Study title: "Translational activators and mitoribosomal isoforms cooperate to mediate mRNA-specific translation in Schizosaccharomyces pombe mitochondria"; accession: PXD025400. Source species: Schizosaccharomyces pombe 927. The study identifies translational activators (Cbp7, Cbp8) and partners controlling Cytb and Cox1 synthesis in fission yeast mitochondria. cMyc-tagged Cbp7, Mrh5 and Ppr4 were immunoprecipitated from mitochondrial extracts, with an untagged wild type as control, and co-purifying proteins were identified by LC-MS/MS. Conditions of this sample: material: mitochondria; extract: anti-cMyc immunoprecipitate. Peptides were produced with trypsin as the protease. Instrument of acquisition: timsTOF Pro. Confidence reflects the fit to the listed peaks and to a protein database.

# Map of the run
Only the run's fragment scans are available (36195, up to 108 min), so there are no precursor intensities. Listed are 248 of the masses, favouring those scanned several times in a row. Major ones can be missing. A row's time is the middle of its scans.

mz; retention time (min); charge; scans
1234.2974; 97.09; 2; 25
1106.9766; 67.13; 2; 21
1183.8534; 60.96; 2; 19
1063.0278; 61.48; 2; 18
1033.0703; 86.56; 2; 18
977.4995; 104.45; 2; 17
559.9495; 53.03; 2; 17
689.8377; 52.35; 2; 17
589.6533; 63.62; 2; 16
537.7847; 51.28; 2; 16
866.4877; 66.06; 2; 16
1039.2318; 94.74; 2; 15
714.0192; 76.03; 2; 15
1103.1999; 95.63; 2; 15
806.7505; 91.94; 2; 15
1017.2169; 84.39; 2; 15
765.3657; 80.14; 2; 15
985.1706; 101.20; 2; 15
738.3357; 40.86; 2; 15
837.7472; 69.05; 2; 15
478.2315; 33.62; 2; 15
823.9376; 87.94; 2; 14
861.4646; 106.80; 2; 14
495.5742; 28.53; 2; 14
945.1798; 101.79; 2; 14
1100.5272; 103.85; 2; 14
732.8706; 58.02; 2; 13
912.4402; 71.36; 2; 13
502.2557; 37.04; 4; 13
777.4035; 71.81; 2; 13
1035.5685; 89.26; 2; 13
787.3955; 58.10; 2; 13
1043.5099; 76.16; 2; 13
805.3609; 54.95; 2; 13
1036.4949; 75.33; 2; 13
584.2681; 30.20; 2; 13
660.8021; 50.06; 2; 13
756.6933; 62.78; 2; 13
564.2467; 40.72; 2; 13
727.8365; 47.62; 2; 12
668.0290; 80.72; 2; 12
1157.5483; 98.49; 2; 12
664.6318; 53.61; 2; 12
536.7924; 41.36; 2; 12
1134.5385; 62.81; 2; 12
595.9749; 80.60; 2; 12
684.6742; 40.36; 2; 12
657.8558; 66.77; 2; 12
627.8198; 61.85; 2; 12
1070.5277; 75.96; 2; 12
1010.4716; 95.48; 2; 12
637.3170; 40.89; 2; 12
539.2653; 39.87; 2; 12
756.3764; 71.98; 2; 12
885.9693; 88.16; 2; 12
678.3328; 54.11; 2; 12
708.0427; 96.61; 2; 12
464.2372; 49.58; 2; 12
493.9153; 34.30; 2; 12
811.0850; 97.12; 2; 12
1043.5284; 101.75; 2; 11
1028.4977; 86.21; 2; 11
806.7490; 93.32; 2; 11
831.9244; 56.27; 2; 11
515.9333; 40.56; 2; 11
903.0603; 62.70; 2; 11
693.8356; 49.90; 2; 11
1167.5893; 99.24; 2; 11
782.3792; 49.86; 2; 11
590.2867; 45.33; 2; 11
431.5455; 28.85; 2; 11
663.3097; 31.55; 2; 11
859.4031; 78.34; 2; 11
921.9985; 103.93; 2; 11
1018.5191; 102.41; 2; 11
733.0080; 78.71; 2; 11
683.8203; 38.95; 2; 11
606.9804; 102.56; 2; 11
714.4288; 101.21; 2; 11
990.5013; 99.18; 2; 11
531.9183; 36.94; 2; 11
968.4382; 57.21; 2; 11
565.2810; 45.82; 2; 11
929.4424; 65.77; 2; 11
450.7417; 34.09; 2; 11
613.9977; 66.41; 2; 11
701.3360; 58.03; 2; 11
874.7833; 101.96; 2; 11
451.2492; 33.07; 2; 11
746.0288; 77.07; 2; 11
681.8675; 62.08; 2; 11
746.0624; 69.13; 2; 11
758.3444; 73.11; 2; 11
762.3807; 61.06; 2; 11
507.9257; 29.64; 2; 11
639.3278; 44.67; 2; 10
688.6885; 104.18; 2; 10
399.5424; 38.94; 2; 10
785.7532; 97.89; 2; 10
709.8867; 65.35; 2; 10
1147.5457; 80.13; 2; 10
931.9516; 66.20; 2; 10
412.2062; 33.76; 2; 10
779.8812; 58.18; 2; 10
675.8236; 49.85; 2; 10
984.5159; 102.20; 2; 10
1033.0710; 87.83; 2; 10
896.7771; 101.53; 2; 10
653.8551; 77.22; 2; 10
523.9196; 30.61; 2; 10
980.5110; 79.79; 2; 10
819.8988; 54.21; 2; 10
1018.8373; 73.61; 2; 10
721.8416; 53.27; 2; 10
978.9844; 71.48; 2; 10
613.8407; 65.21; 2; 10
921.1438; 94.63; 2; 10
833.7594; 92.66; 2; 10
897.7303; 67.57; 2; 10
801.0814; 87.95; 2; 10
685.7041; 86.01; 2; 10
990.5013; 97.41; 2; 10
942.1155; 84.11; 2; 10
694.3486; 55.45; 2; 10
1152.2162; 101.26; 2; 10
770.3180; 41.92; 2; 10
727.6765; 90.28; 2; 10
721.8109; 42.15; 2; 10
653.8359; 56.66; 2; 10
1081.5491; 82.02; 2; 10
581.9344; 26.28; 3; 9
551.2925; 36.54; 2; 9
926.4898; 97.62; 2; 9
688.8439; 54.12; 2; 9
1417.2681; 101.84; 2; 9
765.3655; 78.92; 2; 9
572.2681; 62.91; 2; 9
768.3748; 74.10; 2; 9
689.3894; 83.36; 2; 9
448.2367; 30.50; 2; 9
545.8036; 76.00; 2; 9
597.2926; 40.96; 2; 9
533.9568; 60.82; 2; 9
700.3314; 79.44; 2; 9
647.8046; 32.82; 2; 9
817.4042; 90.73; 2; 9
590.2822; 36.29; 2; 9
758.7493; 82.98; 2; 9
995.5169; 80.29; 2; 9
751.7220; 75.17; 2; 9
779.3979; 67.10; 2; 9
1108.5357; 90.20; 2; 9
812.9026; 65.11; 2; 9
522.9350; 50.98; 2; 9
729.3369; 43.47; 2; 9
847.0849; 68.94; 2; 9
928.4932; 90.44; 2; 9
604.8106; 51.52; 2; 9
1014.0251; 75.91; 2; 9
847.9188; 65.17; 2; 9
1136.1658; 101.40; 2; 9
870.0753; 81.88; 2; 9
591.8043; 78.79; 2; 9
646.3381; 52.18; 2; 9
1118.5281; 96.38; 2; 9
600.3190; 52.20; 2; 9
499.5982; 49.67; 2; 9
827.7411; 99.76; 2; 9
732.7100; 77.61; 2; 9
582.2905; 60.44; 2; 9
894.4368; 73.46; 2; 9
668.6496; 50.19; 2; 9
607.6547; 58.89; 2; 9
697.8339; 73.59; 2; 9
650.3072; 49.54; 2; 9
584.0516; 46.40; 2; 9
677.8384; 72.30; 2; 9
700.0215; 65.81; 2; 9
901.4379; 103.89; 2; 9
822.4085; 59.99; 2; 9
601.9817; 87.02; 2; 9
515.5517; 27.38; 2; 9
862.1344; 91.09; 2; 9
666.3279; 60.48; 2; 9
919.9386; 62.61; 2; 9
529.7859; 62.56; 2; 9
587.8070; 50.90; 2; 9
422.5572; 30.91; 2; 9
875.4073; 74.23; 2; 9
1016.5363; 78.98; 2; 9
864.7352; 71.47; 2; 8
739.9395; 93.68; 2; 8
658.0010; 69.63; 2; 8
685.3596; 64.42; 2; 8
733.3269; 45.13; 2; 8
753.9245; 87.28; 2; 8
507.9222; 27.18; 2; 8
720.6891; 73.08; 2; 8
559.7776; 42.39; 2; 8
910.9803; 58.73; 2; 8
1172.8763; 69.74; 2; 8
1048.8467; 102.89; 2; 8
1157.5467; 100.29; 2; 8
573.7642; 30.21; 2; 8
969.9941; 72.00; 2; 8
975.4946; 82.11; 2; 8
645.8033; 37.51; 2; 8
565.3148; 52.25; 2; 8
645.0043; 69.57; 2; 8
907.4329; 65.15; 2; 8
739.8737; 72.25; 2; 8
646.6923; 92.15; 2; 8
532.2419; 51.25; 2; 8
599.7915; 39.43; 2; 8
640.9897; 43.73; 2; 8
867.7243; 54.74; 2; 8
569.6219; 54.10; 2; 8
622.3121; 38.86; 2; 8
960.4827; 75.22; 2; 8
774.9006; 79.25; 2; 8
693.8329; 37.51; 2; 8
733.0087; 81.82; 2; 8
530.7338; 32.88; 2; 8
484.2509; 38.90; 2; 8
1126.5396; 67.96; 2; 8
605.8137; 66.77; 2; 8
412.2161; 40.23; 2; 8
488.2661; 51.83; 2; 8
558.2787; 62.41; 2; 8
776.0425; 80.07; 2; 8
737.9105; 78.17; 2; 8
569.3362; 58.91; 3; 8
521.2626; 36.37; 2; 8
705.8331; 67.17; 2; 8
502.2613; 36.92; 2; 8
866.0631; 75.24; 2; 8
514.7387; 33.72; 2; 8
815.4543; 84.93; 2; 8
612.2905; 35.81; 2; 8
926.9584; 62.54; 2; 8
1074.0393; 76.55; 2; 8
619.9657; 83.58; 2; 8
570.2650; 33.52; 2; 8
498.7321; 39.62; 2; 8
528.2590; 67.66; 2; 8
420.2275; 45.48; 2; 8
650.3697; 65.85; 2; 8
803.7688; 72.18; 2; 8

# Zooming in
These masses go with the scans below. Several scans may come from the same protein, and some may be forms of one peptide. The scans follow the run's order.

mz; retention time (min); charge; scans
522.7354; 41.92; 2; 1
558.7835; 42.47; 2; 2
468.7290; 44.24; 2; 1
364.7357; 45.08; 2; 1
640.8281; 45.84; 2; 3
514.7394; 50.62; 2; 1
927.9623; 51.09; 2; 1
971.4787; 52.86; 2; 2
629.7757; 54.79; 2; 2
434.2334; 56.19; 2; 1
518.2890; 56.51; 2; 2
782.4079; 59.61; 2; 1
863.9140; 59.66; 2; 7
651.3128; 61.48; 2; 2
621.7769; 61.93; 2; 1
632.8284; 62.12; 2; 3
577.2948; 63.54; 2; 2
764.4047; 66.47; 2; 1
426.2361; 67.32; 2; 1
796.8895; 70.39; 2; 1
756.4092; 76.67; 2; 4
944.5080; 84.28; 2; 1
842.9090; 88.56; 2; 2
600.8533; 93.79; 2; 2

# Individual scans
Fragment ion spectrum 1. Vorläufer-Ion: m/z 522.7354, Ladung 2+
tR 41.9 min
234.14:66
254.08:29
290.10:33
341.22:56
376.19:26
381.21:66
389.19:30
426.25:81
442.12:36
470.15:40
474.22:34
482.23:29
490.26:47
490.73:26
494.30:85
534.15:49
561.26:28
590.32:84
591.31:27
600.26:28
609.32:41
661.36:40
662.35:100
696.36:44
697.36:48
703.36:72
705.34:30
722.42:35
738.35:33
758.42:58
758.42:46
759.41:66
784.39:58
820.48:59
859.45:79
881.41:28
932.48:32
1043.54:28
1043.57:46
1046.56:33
Peak labels: {"y2": 234.14, "y3": 381.21, "y4": 494.30, "y5": 609.32, "y6": 696.36, "y5-H2O": 591.31, "b5-NH3": 534.15, "b6-CH4SO": 600.26, "precursor-CH4SO^2": 490.73}
Call: M[+15.9949]NSSDLFSK [0.99]
From: Glutamyl-tRNA(Gln) amidotransferase subunit A, mitochondrial (SPBC646.03, O94509)

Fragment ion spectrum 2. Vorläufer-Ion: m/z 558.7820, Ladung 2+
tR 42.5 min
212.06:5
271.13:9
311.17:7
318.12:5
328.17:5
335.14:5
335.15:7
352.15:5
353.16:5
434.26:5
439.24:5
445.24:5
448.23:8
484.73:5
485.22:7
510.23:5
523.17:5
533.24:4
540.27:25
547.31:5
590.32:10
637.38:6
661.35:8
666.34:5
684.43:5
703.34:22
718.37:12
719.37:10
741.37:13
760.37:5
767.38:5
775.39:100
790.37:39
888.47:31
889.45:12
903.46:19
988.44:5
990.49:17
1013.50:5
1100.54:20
Peak labels: {"y2": 335.15, "y3": 448.23, "y4": 547.31, "y5": 661.35, "y6": 718.37, "y7": 775.39, "y8": 888.47, "y2-NH3": 318.12, "b2-NH3": 212.06}
Call: NNLGGNVIC[+57.0215]R [0.99]
From: Small ribosomal subunit protein uS8m (mrps8, O74956)
Likely co-fragmented peptide: QSLSYTYTR, 2+, precursor 559.78. Ions: y5 703.34, y6 790.37, y7 903.46, y8 990.49

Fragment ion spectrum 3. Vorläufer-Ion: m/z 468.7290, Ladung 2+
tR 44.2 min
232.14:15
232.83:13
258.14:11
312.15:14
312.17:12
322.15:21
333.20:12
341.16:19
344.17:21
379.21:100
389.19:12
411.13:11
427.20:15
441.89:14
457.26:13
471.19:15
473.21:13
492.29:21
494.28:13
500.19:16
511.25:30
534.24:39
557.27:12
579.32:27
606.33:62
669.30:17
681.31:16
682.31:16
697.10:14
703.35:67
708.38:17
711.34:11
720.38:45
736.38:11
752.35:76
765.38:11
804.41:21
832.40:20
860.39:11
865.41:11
Peak labels: {"y2": 232.14, "y3": 379.21, "y4": 492.29, "y5": 606.33, "y6": 720.38, "y6-NH3": 703.35, "y7-NH3": 832.40}
Call: SENNLFGR [0.99]
From: Glutamyl-tRNA(Gln) amidotransferase subunit A, mitochondrial (SPBC646.03, O94509)

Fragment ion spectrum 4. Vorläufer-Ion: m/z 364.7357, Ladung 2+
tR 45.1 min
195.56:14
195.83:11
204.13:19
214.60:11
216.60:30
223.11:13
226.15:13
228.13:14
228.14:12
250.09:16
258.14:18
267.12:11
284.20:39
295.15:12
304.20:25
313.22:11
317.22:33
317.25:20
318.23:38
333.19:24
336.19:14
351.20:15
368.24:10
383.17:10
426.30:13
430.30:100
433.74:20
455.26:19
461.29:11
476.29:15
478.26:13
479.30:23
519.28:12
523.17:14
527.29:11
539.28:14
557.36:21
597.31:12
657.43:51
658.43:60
Peak labels: {"y2": 204.13, "y3": 317.22, "y4": 430.30, "y7": 657.43, "int(GII)": 284.20}
Call: AGGIILGK [0.65]; alternatively none of these [0.35]
From: Glutamyl-tRNA(Gln) amidotransferase subunit A, mitochondrial (SPBC646.03, O94509), if the peptide is right

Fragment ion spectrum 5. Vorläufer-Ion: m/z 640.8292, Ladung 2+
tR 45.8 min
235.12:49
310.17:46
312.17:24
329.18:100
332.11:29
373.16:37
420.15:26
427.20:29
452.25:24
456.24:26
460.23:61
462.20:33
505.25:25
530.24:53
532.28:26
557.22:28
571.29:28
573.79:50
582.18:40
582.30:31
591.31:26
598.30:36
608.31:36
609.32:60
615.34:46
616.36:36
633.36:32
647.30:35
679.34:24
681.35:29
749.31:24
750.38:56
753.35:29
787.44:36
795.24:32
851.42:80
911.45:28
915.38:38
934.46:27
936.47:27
Peak labels: {"y5": 608.31, "y6": 679.34, "y7": 750.38, "y8": 851.42, "b3": 329.18, "y6-CH4SO": 615.34, "y9-H2O": 934.46}
Call: TNLTTAASNM[+15.9949]LK [0.90]
From: Glutamyl-tRNA(Gln) amidotransferase subunit A, mitochondrial (SPBC646.03, O94509)

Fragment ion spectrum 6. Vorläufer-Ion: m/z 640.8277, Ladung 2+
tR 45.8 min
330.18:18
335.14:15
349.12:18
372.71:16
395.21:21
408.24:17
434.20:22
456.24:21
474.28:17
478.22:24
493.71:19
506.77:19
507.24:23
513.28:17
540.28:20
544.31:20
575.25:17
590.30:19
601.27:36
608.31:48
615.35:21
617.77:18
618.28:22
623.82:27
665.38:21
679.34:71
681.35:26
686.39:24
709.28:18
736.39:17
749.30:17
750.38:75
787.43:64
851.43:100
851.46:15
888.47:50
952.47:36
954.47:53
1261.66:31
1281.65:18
The same precursor as scan 5 and at about the same time. Shared peaks include that scan's y5, y6, y7 and y8.
Peak labels: {"y5": 608.31, "y6": 679.34, "y7": 750.38, "y8": 851.43, "y9": 952.47, "y11^2": 590.30, "y5-CH4SO": 544.31, "y6-CH4SO": 615.35, "y7-CH4SO": 686.39, "y8-CH4SO": 787.43, "int(SNM[+15.9949])": 349.12}
Call: TNLTTAASNM[+15.9949]LK [0.99]
From: Glutamyl-tRNA(Gln) amidotransferase subunit A, mitochondrial (SPBC646.03, O94509)

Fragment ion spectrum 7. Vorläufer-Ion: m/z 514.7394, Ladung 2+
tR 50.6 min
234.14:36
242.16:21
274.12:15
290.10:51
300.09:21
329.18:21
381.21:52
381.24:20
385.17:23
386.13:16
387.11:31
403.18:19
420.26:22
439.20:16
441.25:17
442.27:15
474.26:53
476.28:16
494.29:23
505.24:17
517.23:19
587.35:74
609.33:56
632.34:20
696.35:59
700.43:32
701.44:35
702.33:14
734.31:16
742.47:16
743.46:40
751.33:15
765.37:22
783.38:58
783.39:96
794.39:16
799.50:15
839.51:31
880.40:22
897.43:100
Relative to scan 1, the neutral mass is about 15.99 Da lighter. Recurring here: that scan's y2, y3, y4, y5 and y6.
Peak labels: {"y2": 234.14, "y3": 381.21, "y4": 494.29, "y5": 609.33, "y6": 696.35, "y7": 783.39, "y8": 897.43, "y4-H2O": 476.28, "y7-H2O": 765.37, "y8-NH3": 880.40, "int(SSD)": 290.10, "int(SSDL)": 403.18}
Call: MNSSDLFSK [0.99]
From: Glutamyl-tRNA(Gln) amidotransferase subunit A, mitochondrial (SPBC646.03, O94509)

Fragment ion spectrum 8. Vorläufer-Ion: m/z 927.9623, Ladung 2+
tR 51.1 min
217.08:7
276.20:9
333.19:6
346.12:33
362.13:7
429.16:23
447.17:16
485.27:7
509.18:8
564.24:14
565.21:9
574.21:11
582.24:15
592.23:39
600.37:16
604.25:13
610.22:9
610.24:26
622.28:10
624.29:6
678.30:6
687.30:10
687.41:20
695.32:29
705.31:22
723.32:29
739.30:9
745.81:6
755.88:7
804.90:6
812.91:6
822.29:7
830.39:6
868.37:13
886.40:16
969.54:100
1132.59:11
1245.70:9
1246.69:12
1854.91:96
Peak labels: {"y5": 600.37, "y6": 687.41, "y9": 969.54, "y9^2": 485.27, "y10": 1132.59, "y11": 1245.70, "y14^2": 812.91, "b3": 346.12, "b4": 447.17, "b5": 610.24, "b6": 723.32, "b7": 886.40, "b4-H2O": 429.16, "b5-H2O": 592.23, "b6-H2O": 705.31, "b7-H2O": 868.37, "a5": 582.24, "a6": 695.32, "precursor": 1854.91, "int(EDTY)": 509.18}
Call: TEDTYLYPANSPEVKK [0.99]
From: Uncharacterized protein C115.02c (SPBC115.02c, O42895)

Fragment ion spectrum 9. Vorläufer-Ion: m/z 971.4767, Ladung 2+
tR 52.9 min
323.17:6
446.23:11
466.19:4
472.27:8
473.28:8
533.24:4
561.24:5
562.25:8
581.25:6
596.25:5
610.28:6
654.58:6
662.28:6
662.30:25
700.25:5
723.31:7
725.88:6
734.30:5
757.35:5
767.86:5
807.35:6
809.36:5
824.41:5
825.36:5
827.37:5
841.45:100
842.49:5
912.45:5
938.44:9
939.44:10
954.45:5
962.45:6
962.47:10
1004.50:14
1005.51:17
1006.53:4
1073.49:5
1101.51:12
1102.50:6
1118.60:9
Peak labels: {"y4": 472.27, "y8": 841.45, "y9": 1004.50, "b4": 446.23, "b5": 561.24, "b6": 662.30, "b7": 825.36, "b8": 938.44, "b9": 1101.51, "y8-NH3": 824.41, "b7-H2O": 807.35, "precursor-H2O^2": 962.47, "b8 isotope": 939.44, "y9 isotope": 1005.51}
Call: SKTEDTYLYPANSPEVK [0.90]
From: Uncharacterized protein C115.02c (SPBC115.02c, O42895)

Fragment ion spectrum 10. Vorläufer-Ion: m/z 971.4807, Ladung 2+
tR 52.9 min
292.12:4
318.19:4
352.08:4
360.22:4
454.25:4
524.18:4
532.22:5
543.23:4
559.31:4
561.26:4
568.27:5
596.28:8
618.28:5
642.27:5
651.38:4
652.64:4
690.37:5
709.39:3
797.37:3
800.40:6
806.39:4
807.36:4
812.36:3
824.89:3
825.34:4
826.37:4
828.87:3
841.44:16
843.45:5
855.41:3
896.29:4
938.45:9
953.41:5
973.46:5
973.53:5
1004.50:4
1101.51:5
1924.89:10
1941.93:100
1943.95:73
The same precursor as scan 9 and at about the same time. The peaks in common include that scan's b8, b9, y8 and y9.
Peak labels: {"y5": 559.31, "y8": 841.44, "y9": 1004.50, "b8": 938.45, "b9": 1101.51, "b5-H2O": 543.23, "b7-H2O": 807.36, "precursor": 1941.93}
Call: SKTEDTYLYPANSPEVK [0.90]
From: Uncharacterized protein C115.02c (SPBC115.02c, O42895)

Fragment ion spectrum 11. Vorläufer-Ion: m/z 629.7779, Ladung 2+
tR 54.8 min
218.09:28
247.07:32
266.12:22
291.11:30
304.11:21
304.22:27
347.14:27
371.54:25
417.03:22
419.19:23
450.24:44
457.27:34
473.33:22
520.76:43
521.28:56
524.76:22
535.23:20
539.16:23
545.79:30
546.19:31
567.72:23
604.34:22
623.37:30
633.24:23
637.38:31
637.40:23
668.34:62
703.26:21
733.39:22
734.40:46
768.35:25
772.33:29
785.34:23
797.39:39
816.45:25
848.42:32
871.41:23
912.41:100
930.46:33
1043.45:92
Peak labels: {"y4": 450.24, "y5": 521.28, "y6": 668.34, "y7": 797.39, "y8": 912.41, "y9": 1043.45, "b3": 347.14, "y6-CH4SO": 604.34, "y7-CH4SO": 733.39, "y8-CH4SO": 848.42}
Call: TNMDEFAM[+15.9949]GVK [0.99]
From: Glutamyl-tRNA(Gln) amidotransferase subunit A, mitochondrial (SPBC646.03, O94509)

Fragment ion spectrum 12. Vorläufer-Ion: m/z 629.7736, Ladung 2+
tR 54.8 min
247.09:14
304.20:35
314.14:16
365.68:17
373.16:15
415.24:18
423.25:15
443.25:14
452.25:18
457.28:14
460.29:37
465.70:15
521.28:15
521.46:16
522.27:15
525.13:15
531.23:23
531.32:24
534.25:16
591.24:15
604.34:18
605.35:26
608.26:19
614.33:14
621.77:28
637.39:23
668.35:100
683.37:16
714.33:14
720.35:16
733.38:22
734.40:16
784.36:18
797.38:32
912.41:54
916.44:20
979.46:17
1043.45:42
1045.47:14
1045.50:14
The same precursor as scan 11 and at about the same time. Recurring here: scan 11's y5, y6, y7, y8 and y9.
Peak labels: {"y5": 521.28, "y6": 668.35, "y7": 797.38, "y8": 912.41, "y9": 1043.45, "y9-CH4SO": 979.46}
Call: TNMDEFAM[+15.9949]GVK [0.99]
From: Glutamyl-tRNA(Gln) amidotransferase subunit A, mitochondrial (SPBC646.03, O94509)

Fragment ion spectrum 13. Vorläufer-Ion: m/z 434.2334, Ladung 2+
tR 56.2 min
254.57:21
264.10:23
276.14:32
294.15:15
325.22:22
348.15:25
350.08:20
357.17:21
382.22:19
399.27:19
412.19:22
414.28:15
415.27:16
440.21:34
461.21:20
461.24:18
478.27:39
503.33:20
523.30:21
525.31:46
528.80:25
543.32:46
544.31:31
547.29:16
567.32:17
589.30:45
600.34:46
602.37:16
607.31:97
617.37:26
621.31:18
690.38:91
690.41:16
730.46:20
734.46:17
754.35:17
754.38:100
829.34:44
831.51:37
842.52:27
Peak labels: {"y2": 294.15, "y4": 478.27, "y5": 607.31, "y6": 754.38, "b4": 461.24, "y2-H2O": 276.14, "y5-H2O": 589.30, "y6-CH4SO": 690.38, "int(FEA)": 348.15, "int(EALM[+15.9949])": 461.21}
Call: LFEALM[+15.9949]K [0.99]
From: Uncharacterized protein C115.02c (SPBC115.02c, O42895)

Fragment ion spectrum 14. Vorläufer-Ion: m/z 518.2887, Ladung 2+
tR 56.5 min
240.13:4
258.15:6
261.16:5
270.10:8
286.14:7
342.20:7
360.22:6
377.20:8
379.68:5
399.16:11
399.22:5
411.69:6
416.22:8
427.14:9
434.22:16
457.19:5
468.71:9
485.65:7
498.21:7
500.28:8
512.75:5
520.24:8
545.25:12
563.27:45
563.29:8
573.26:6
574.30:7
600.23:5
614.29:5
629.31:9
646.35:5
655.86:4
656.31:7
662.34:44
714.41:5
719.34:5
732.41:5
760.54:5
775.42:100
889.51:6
Peak labels: {"y3": 377.20, "y4": 434.22, "y5": 563.27, "y6": 662.34, "y7": 775.42, "b2": 261.16, "y4-H2O": 416.22, "y5-H2O": 545.25}
Call: FIIVEGTEK [0.99]
From: Cell division control protein 73 (cdc73, Q9UUE7)

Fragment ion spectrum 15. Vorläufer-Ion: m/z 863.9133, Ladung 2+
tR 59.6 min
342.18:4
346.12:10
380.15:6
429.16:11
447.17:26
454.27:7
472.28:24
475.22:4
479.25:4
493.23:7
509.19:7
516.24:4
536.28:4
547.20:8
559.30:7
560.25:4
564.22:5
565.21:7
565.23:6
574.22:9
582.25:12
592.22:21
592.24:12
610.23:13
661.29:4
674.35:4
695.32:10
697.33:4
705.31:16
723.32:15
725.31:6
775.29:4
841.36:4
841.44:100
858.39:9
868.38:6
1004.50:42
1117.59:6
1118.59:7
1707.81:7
Compared with scan 8, the neutral mass is about 128.10 Da lighter. Shared peaks include that scan's b3, b4, b5 and b6. Moved by the same mass: scan 8's y5 to 472.28 (y4 here), y6 to 559.30 (y5 here), y9 to 841.44 (y8 here), y10 to 1004.50 (y9 here), y11 to 1117.59 (y10 here).
Peak labels: {"y4": 472.28, "y5": 559.30, "y8": 841.44, "y9": 1004.50, "y10": 1117.59, "b3": 346.12, "b4": 447.17, "b5": 610.23, "b6": 723.32, "b4-H2O": 429.16, "b5-H2O": 592.22, "b6-H2O": 705.31, "b7-H2O": 868.38, "a6": 695.32, "int(DTY)": 380.15, "int(DTYL)": 493.23, "int(EDTY)": 509.19, "y10 isotope": 1118.59}
Call: TEDTYLYPANSPEVK [0.99]
From: Uncharacterized protein C115.02c (SPBC115.02c, O42895)

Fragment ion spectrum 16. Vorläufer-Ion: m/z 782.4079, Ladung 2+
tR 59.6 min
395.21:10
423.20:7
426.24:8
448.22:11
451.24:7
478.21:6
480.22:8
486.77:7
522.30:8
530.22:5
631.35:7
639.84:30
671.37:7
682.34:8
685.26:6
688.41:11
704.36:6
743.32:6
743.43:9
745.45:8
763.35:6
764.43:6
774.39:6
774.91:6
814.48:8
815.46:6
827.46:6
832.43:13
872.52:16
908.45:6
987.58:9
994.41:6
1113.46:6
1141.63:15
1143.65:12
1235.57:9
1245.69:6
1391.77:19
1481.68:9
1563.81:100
Peak labels: {"y6": 688.41, "y8": 872.52, "y11": 1141.63, "y12^2": 639.84, "y13": 1391.77, "b4": 423.20, "b5": 480.22, "b8": 763.35, "y6-NH3": 671.37, "a4": 395.21, "precursor": 1563.81}
Call: GDIHGPDALPTITTR [0.99]
From: Small ribosomal subunit protein uS8m (mrps8, O74956)

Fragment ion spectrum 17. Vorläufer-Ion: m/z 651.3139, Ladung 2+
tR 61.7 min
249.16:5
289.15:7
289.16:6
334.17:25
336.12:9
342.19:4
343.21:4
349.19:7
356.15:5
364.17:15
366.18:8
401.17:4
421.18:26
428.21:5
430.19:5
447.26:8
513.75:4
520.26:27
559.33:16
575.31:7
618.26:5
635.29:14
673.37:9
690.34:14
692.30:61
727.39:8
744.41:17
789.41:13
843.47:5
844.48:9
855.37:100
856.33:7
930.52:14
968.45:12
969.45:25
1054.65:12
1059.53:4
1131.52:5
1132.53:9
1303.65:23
Peak labels: {"y3": 364.17, "y4": 421.18, "y5": 520.26, "y6": 635.29, "y7": 692.30, "y8": 855.37, "y9": 968.45, "y10": 1131.52, "b3": 334.17, "b4": 447.26, "y6-NH3": 618.26, "int(YGD)": 336.12}
Call: GIYLYGDVGC[+57.0215]GK [0.99]
From: Uncharacterized protein C115.02c (SPBC115.02c, O42895)
Likely co-fragmented peptide: ELESVANPIMAK, 2+, precursor 651.34. Ions: y3 349.19, y5 559.33, y6 673.37, y7 744.41, y8 843.47

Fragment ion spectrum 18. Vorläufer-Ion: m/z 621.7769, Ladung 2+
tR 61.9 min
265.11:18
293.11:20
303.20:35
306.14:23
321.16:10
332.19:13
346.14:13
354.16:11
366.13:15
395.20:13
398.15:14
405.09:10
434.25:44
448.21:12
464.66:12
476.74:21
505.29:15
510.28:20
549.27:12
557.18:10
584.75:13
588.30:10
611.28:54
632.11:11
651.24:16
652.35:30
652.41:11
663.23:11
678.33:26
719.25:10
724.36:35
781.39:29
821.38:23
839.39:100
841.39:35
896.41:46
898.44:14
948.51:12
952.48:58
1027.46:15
Against scan 12, the neutral mass is about 15.99 Da lighter. Shifted by that mass: scan 12's y5 to 505.29, y6 to 652.35, y7 to 781.39, y8 to 896.41, y9 to 1027.46.
Peak labels: {"y3": 303.20, "y4": 434.25, "y5": 505.29, "y6": 652.35, "y7": 781.39, "y8": 896.41, "y9": 1027.46}
Call: TNMDEFAMGVK [0.99]
From: Glutamyl-tRNA(Gln) amidotransferase subunit A, mitochondrial (SPBC646.03, O94509)

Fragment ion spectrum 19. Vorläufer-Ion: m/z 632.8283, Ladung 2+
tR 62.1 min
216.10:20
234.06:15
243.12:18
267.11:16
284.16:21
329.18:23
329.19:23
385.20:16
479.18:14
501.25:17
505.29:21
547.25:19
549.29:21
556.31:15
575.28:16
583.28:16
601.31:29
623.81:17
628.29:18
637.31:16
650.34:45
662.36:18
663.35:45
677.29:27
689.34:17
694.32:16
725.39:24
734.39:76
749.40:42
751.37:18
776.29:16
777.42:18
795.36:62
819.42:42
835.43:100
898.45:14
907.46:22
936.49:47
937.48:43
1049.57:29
Relative to scan 6, the neutral mass is about 16.00 Da lighter. Moved by the same mass: scan 6's y6 to 663.35, y7 to 734.39, y8 to 835.43, y9 to 936.49.
Peak labels: {"y4": 505.29, "y6": 663.35, "y7": 734.39, "y8": 835.43, "y9": 936.49, "y10": 1049.57, "b2": 216.10, "b3": 329.19, "y5-NH3": 575.28}
Call: TNLTTAASNMLK [0.99]
From: Glutamyl-tRNA(Gln) amidotransferase subunit A, mitochondrial (SPBC646.03, O94509)

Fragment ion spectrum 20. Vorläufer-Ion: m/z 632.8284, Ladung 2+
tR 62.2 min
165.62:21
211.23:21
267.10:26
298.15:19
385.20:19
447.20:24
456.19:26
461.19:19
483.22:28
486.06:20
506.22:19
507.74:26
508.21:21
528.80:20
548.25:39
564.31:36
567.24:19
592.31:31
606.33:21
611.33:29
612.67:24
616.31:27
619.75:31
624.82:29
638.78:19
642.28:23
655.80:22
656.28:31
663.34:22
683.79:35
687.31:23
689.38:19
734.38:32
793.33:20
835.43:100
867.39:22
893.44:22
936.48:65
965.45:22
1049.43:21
Same precursor as scan 19 and at about the same time. Shared peaks include that scan's y6, y7, y8 and y9.
Peak labels: {"y5": 592.31, "y6": 663.34, "y7": 734.38, "y8": 835.43, "y9": 936.48}
Call: TNLTTAASNMLK [0.90]
From: Glutamyl-tRNA(Gln) amidotransferase subunit A, mitochondrial (SPBC646.03, O94509)

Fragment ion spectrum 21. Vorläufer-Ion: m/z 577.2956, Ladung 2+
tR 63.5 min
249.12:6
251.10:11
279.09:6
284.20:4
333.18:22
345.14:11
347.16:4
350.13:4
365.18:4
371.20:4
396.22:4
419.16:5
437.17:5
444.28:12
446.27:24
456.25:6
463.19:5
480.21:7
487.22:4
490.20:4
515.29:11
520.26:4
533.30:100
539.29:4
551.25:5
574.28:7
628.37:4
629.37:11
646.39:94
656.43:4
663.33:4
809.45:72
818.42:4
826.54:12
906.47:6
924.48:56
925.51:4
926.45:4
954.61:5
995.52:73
Peak labels: {"y4": 446.27, "y5": 533.30, "y6": 646.39, "y7": 809.45, "y8": 924.48, "y9": 995.52, "b4": 345.14, "y5-H2O": 515.29, "y6-NH3": 629.37, "y7-H2O^2": 396.22, "y8-H2O": 906.47, "int(ADY)": 350.13}
Call: SAADYLSLASR [0.99]
From: Uncharacterized protein C115.02c (SPBC115.02c, O42895)

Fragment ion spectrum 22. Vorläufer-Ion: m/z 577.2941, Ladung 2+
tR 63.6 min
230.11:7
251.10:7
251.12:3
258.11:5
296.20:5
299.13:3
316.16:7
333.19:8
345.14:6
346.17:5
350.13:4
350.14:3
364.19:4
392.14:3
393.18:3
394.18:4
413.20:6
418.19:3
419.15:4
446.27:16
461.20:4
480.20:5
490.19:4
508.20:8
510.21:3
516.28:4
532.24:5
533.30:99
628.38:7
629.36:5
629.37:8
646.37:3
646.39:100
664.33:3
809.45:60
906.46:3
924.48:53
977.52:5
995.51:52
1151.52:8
Same precursor as scan 21 and at about the same time. The peaks in common include that scan's b4, y4, y5, y6, y7, y8 and y9.
Peak labels: {"y3": 333.19, "y4": 446.27, "y5": 533.30, "y6": 646.39, "y7": 809.45, "y8": 924.48, "y9": 995.51, "b3": 230.11, "b4": 345.14, "b5": 508.20, "y3-NH3": 316.16, "y5-NH3": 516.28, "y6-H2O": 628.38, "y6-NH3": 629.36, "y8-H2O": 906.46, "y9-H2O": 977.52, "b5-H2O": 490.19, "int(AAD)": 258.11, "int(YLS-H2O)": 346.17, "int(YLS)": 364.19}
Call: SAADYLSLASR [0.99]
From: Uncharacterized protein C115.02c (SPBC115.02c, O42895)

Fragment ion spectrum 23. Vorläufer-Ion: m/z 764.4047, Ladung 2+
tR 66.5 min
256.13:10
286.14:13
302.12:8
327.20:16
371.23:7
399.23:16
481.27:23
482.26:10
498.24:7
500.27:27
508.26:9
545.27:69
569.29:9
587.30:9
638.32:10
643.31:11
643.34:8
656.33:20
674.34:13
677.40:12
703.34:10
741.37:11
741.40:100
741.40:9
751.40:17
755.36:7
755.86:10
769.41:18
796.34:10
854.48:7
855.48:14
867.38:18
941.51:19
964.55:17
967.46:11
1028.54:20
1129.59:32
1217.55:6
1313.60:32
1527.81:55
Peak labels: {"y5": 545.27, "y7": 741.40, "y8": 854.48, "y9": 941.51, "y10": 1028.54, "y11": 1129.59, "b3": 286.14, "b4": 399.23, "b5": 500.27, "b6": 587.30, "b7": 674.34, "y3-CH4SO": 327.20, "y5-CH4SO": 481.27, "y7-CH4SO": 677.40, "y10-CH4SO": 964.55, "b5-H2O": 482.26, "b6-H2O": 569.29, "b7-H2O": 656.33, "b8-H2O": 769.41, "a4": 371.23, "precursor": 1527.81, "int(PGM[+15.9949])": 302.12, "int(PVPGM[+15.9949])": 498.24}
Call: SPTLTSSLPVPGM[+15.9949]PK [0.98]
From: Uncharacterized protein C115.02c (SPBC115.02c, O42895)

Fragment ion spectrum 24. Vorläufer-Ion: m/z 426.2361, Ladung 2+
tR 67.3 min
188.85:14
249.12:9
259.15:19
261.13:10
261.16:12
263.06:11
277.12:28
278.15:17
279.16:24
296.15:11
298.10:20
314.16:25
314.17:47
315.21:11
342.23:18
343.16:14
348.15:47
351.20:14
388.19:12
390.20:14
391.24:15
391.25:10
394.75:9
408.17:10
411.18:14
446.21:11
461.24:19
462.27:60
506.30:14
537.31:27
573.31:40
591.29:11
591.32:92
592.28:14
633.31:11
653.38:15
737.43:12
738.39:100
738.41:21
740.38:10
Relative to scan 13, the neutral mass is about 15.99 Da lighter. The peaks in common include that scan's b4. Shifted by that mass: scan 13's y2 to 278.15, y4 to 462.27, y5 to 591.32, y6 to 738.39.
Peak labels: {"y2": 278.15, "y3": 391.24, "y4": 462.27, "y5": 591.32, "y6": 738.39, "b2": 261.16, "b3": 390.20, "b4": 461.24, "y2-NH3": 261.13, "y5-H2O": 573.31, "int(FE)": 277.12, "int(FEA)": 348.15}
Call: LFEALMK [0.99]
From: Uncharacterized protein C115.02c (SPBC115.02c, O42895)

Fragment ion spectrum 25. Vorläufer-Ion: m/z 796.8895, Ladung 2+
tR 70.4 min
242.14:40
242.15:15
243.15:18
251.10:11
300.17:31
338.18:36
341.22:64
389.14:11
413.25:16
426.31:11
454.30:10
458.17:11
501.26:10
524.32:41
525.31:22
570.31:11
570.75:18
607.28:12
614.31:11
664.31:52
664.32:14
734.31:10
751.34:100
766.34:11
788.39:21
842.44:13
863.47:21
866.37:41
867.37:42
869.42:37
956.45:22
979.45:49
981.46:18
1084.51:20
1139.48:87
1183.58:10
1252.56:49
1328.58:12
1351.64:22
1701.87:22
Peak labels: {"y2": 338.18, "y5": 664.31, "y6": 751.34, "y7": 866.37, "y8": 979.45, "y9": 1139.48, "y10": 1252.56, "y11": 1351.64, "b2": 242.15, "b3": 341.22, "b4": 454.30, "b7": 842.44, "y6-NH3": 734.31, "a4": 426.31, "y7 isotope": 867.37}
Call: LQVIC[+57.0215]LDSPNDYR [0.99]
From: Uncharacterized protein C115.02c (SPBC115.02c, O42895)

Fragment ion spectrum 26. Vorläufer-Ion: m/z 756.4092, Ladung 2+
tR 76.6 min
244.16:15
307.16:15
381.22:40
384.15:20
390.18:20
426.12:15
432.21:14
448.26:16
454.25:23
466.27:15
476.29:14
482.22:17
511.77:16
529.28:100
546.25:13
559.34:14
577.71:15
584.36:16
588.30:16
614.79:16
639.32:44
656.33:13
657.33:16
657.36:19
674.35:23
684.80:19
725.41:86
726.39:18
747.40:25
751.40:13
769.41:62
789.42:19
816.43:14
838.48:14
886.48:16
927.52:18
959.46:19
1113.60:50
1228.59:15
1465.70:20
Against scan 23, this peptide measures about 15.99 Da lighter. Recurring here: that scan's b7. Shifted by that mass: that scan's y5 to 529.28, y7 to 725.41, y8 to 838.48, y11 to 1113.60.
Peak labels: {"y2": 244.16, "y5": 529.28, "y7": 725.41, "y8": 838.48, "y11": 1113.60, "b7": 674.35, "y9-H2O^2": 454.25, "b4-H2O": 381.22, "b7-H2O": 656.33, "b8-H2O": 769.41, "precursor-H2O^2": 747.40}
Call: SPTLTSSLPVPGMPK [0.90]
From: Uncharacterized protein C115.02c (SPBC115.02c, O42895)

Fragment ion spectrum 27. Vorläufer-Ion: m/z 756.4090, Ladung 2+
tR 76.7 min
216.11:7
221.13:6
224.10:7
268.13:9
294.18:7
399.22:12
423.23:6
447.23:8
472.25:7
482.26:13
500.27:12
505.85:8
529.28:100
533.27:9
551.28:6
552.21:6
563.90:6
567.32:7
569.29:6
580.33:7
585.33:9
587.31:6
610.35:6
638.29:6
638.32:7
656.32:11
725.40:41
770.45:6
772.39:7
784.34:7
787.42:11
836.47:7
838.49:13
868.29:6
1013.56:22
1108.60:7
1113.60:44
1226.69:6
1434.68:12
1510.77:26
The same precursor as scan 26 and at about the same time. Shared peaks include that scan's y5, y7, y8 and y11.
Peak labels: {"y5": 529.28, "y7": 725.40, "y8": 838.49, "y11": 1113.60, "y12": 1226.69, "b4": 399.22, "b5": 500.27, "b6": 587.31, "b8": 787.42, "b3-H2O": 268.13, "b5-H2O": 482.26, "b6-H2O": 569.29, "b7-H2O": 656.32}
Call: SPTLTSSLPVPGMPK [0.99]
From: Uncharacterized protein C115.02c (SPBC115.02c, O42895)

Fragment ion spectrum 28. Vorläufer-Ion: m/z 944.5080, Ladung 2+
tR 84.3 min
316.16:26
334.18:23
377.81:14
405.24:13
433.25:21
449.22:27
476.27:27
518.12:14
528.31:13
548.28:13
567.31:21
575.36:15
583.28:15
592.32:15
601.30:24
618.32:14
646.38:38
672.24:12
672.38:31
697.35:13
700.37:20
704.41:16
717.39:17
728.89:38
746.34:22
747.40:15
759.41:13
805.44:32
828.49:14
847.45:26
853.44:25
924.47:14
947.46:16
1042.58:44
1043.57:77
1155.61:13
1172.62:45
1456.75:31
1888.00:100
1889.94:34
Peak labels: {"y4": 476.27, "y6": 646.38, "y10": 1042.58, "b3": 334.18, "b4": 433.25, "b7": 717.39, "b3-H2O": 316.16, "b7-NH3": 700.37, "int(PAEVGI)": 567.31}
Call: VSFVNGLEPAEVGIVETK [0.90]
From: Small ribosomal subunit protein uS8m (mrps8, O74956)

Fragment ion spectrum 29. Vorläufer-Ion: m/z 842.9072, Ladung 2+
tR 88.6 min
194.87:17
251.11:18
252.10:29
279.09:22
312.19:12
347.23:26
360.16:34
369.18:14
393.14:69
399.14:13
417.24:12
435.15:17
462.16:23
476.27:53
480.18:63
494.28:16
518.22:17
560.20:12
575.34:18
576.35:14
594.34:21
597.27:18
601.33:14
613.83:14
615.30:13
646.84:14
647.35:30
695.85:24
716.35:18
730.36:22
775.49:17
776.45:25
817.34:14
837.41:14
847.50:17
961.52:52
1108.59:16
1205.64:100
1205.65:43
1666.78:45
Peak labels: {"y3": 347.23, "y4": 476.27, "y5": 575.34, "y9": 961.52, "y10": 1108.59, "y11": 1205.64, "y12^2": 646.84, "b2": 279.09, "b3": 393.14, "b4": 480.18, "b4-H2O": 462.16, "b5-NH3": 560.20, "a2": 251.11, "int(PFD)": 360.16, "int(PFDAS)": 518.22}
Call: DYNSPFDASIVESLK [0.99]
From: Glutamyl-tRNA(Gln) amidotransferase subunit A, mitochondrial (SPBC646.03, O94509)

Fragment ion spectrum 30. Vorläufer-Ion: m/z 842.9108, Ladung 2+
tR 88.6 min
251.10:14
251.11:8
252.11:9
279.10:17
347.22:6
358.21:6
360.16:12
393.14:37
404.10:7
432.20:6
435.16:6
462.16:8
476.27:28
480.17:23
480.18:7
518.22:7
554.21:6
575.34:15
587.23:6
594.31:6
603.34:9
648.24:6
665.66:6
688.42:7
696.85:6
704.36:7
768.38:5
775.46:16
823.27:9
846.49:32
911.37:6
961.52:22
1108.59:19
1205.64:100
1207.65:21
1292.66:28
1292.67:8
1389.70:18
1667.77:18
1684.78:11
Same precursor as scan 29 and at about the same time. The peaks in common include that scan's b3, b4, y3, y4, y5, y9, y10 and y11.
Peak labels: {"y3": 347.22, "y4": 476.27, "y5": 575.34, "y6": 688.42, "y7": 775.46, "y8": 846.49, "y9": 961.52, "y10": 1108.59, "y11": 1205.64, "y12": 1292.67, "b2": 279.10, "b3": 393.14, "b4": 480.17, "y11-H2O^2": 594.31, "y13-NH3": 1389.70, "b4-H2O": 462.16, "a2": 251.10, "int(PFD)": 360.16, "int(PFDAS)": 518.22}
Call: DYNSPFDASIVESLK [0.99]
From: Glutamyl-tRNA(Gln) amidotransferase subunit A, mitochondrial (SPBC646.03, O94509)

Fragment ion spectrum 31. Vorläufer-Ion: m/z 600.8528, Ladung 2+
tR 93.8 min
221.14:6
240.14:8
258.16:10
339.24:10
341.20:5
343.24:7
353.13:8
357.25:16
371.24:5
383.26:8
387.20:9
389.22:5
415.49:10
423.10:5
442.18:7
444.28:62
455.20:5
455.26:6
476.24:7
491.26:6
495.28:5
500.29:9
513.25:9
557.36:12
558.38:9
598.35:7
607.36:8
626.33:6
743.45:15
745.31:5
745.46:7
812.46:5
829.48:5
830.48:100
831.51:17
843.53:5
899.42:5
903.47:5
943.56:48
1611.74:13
Peak labels: {"y3": 357.25, "y4": 444.28, "y5": 557.36, "y6": 743.45, "y7": 830.48, "y8": 943.56, "y7-H2O": 812.46, "b3-H2O": 240.14, "b6-H2O": 626.33, "int(LSW)": 387.20, "int(ILSW)": 500.29}
Call: GSILSWISPLK [0.99]
From: Uncharacterized protein C115.02c (SPBC115.02c, O42895)

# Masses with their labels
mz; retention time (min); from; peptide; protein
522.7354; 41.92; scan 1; M[+15.9949]NSSDLFSK; SPBC646.03
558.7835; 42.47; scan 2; NNLGGNVIC[+57.0215]R; mrps8
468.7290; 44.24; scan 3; SENNLFGR; SPBC646.03
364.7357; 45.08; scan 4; AGGIILGK (uncertain); SPBC646.03, if the peptide is right
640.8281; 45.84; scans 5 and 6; TNLTTAASNM[+15.9949]LK; SPBC646.03
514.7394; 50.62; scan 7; MNSSDLFSK; SPBC646.03
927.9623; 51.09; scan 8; TEDTYLYPANSPEVKK; SPBC115.02c
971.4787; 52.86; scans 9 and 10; SKTEDTYLYPANSPEVK; SPBC115.02c
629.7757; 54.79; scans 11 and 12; TNMDEFAM[+15.9949]GVK; SPBC646.03
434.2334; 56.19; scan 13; LFEALM[+15.9949]K; SPBC115.02c
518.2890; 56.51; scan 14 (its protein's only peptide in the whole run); FIIVEGTEK; cdc73 (rests on one peptide)
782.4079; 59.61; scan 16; GDIHGPDALPTITTR; mrps8
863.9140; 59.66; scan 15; TEDTYLYPANSPEVK; SPBC115.02c
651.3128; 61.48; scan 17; GIYLYGDVGC[+57.0215]GK; SPBC115.02c
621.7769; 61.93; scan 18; TNMDEFAMGVK; SPBC646.03
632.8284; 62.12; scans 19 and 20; TNLTTAASNMLK; SPBC646.03
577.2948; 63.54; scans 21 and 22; SAADYLSLASR; SPBC115.02c
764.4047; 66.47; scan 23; SPTLTSSLPVPGM[+15.9949]PK; SPBC115.02c
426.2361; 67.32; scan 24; LFEALMK; SPBC115.02c
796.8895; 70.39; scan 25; LQVIC[+57.0215]LDSPNDYR; SPBC115.02c
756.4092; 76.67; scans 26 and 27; SPTLTSSLPVPGMPK; SPBC115.02c
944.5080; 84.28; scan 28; VSFVNGLEPAEVGIVETK; mrps8
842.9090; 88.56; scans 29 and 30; DYNSPFDASIVESLK; SPBC646.03
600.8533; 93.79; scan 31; GSILSWISPLK; SPBC115.02c

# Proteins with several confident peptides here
- Scans 1, 3, 5, 6, 7, 11, 12, 18, 19, 20, 29 and 30: 5 peptides of Glutamyl-tRNA(Gln) amidotransferase subunit A, mitochondrial (SPBC646.03, O94509). These scans cover residues 71-97, 107-125 and 358-366 of its 471 residues. Scan 4 may belong here too.
- Scans 2, 16 and 28: 3 peptides of Small ribosomal subunit protein uS8m (mrps8, O74956). These scans cover residues 48-62, 112-129 and 141-150 of its 152 residues.
- Scans 8, 9, 10, 13, 15, 17, 21, 22, 23, 24, 25, 26, 27 and 31: 9 peptides of Uncharacterized protein C115.02c (SPBC115.02c, O42895). These scans cover residues 87-97, 105-131, 212-218, 255-267, 271-288 and 339-349 of its 454 residues.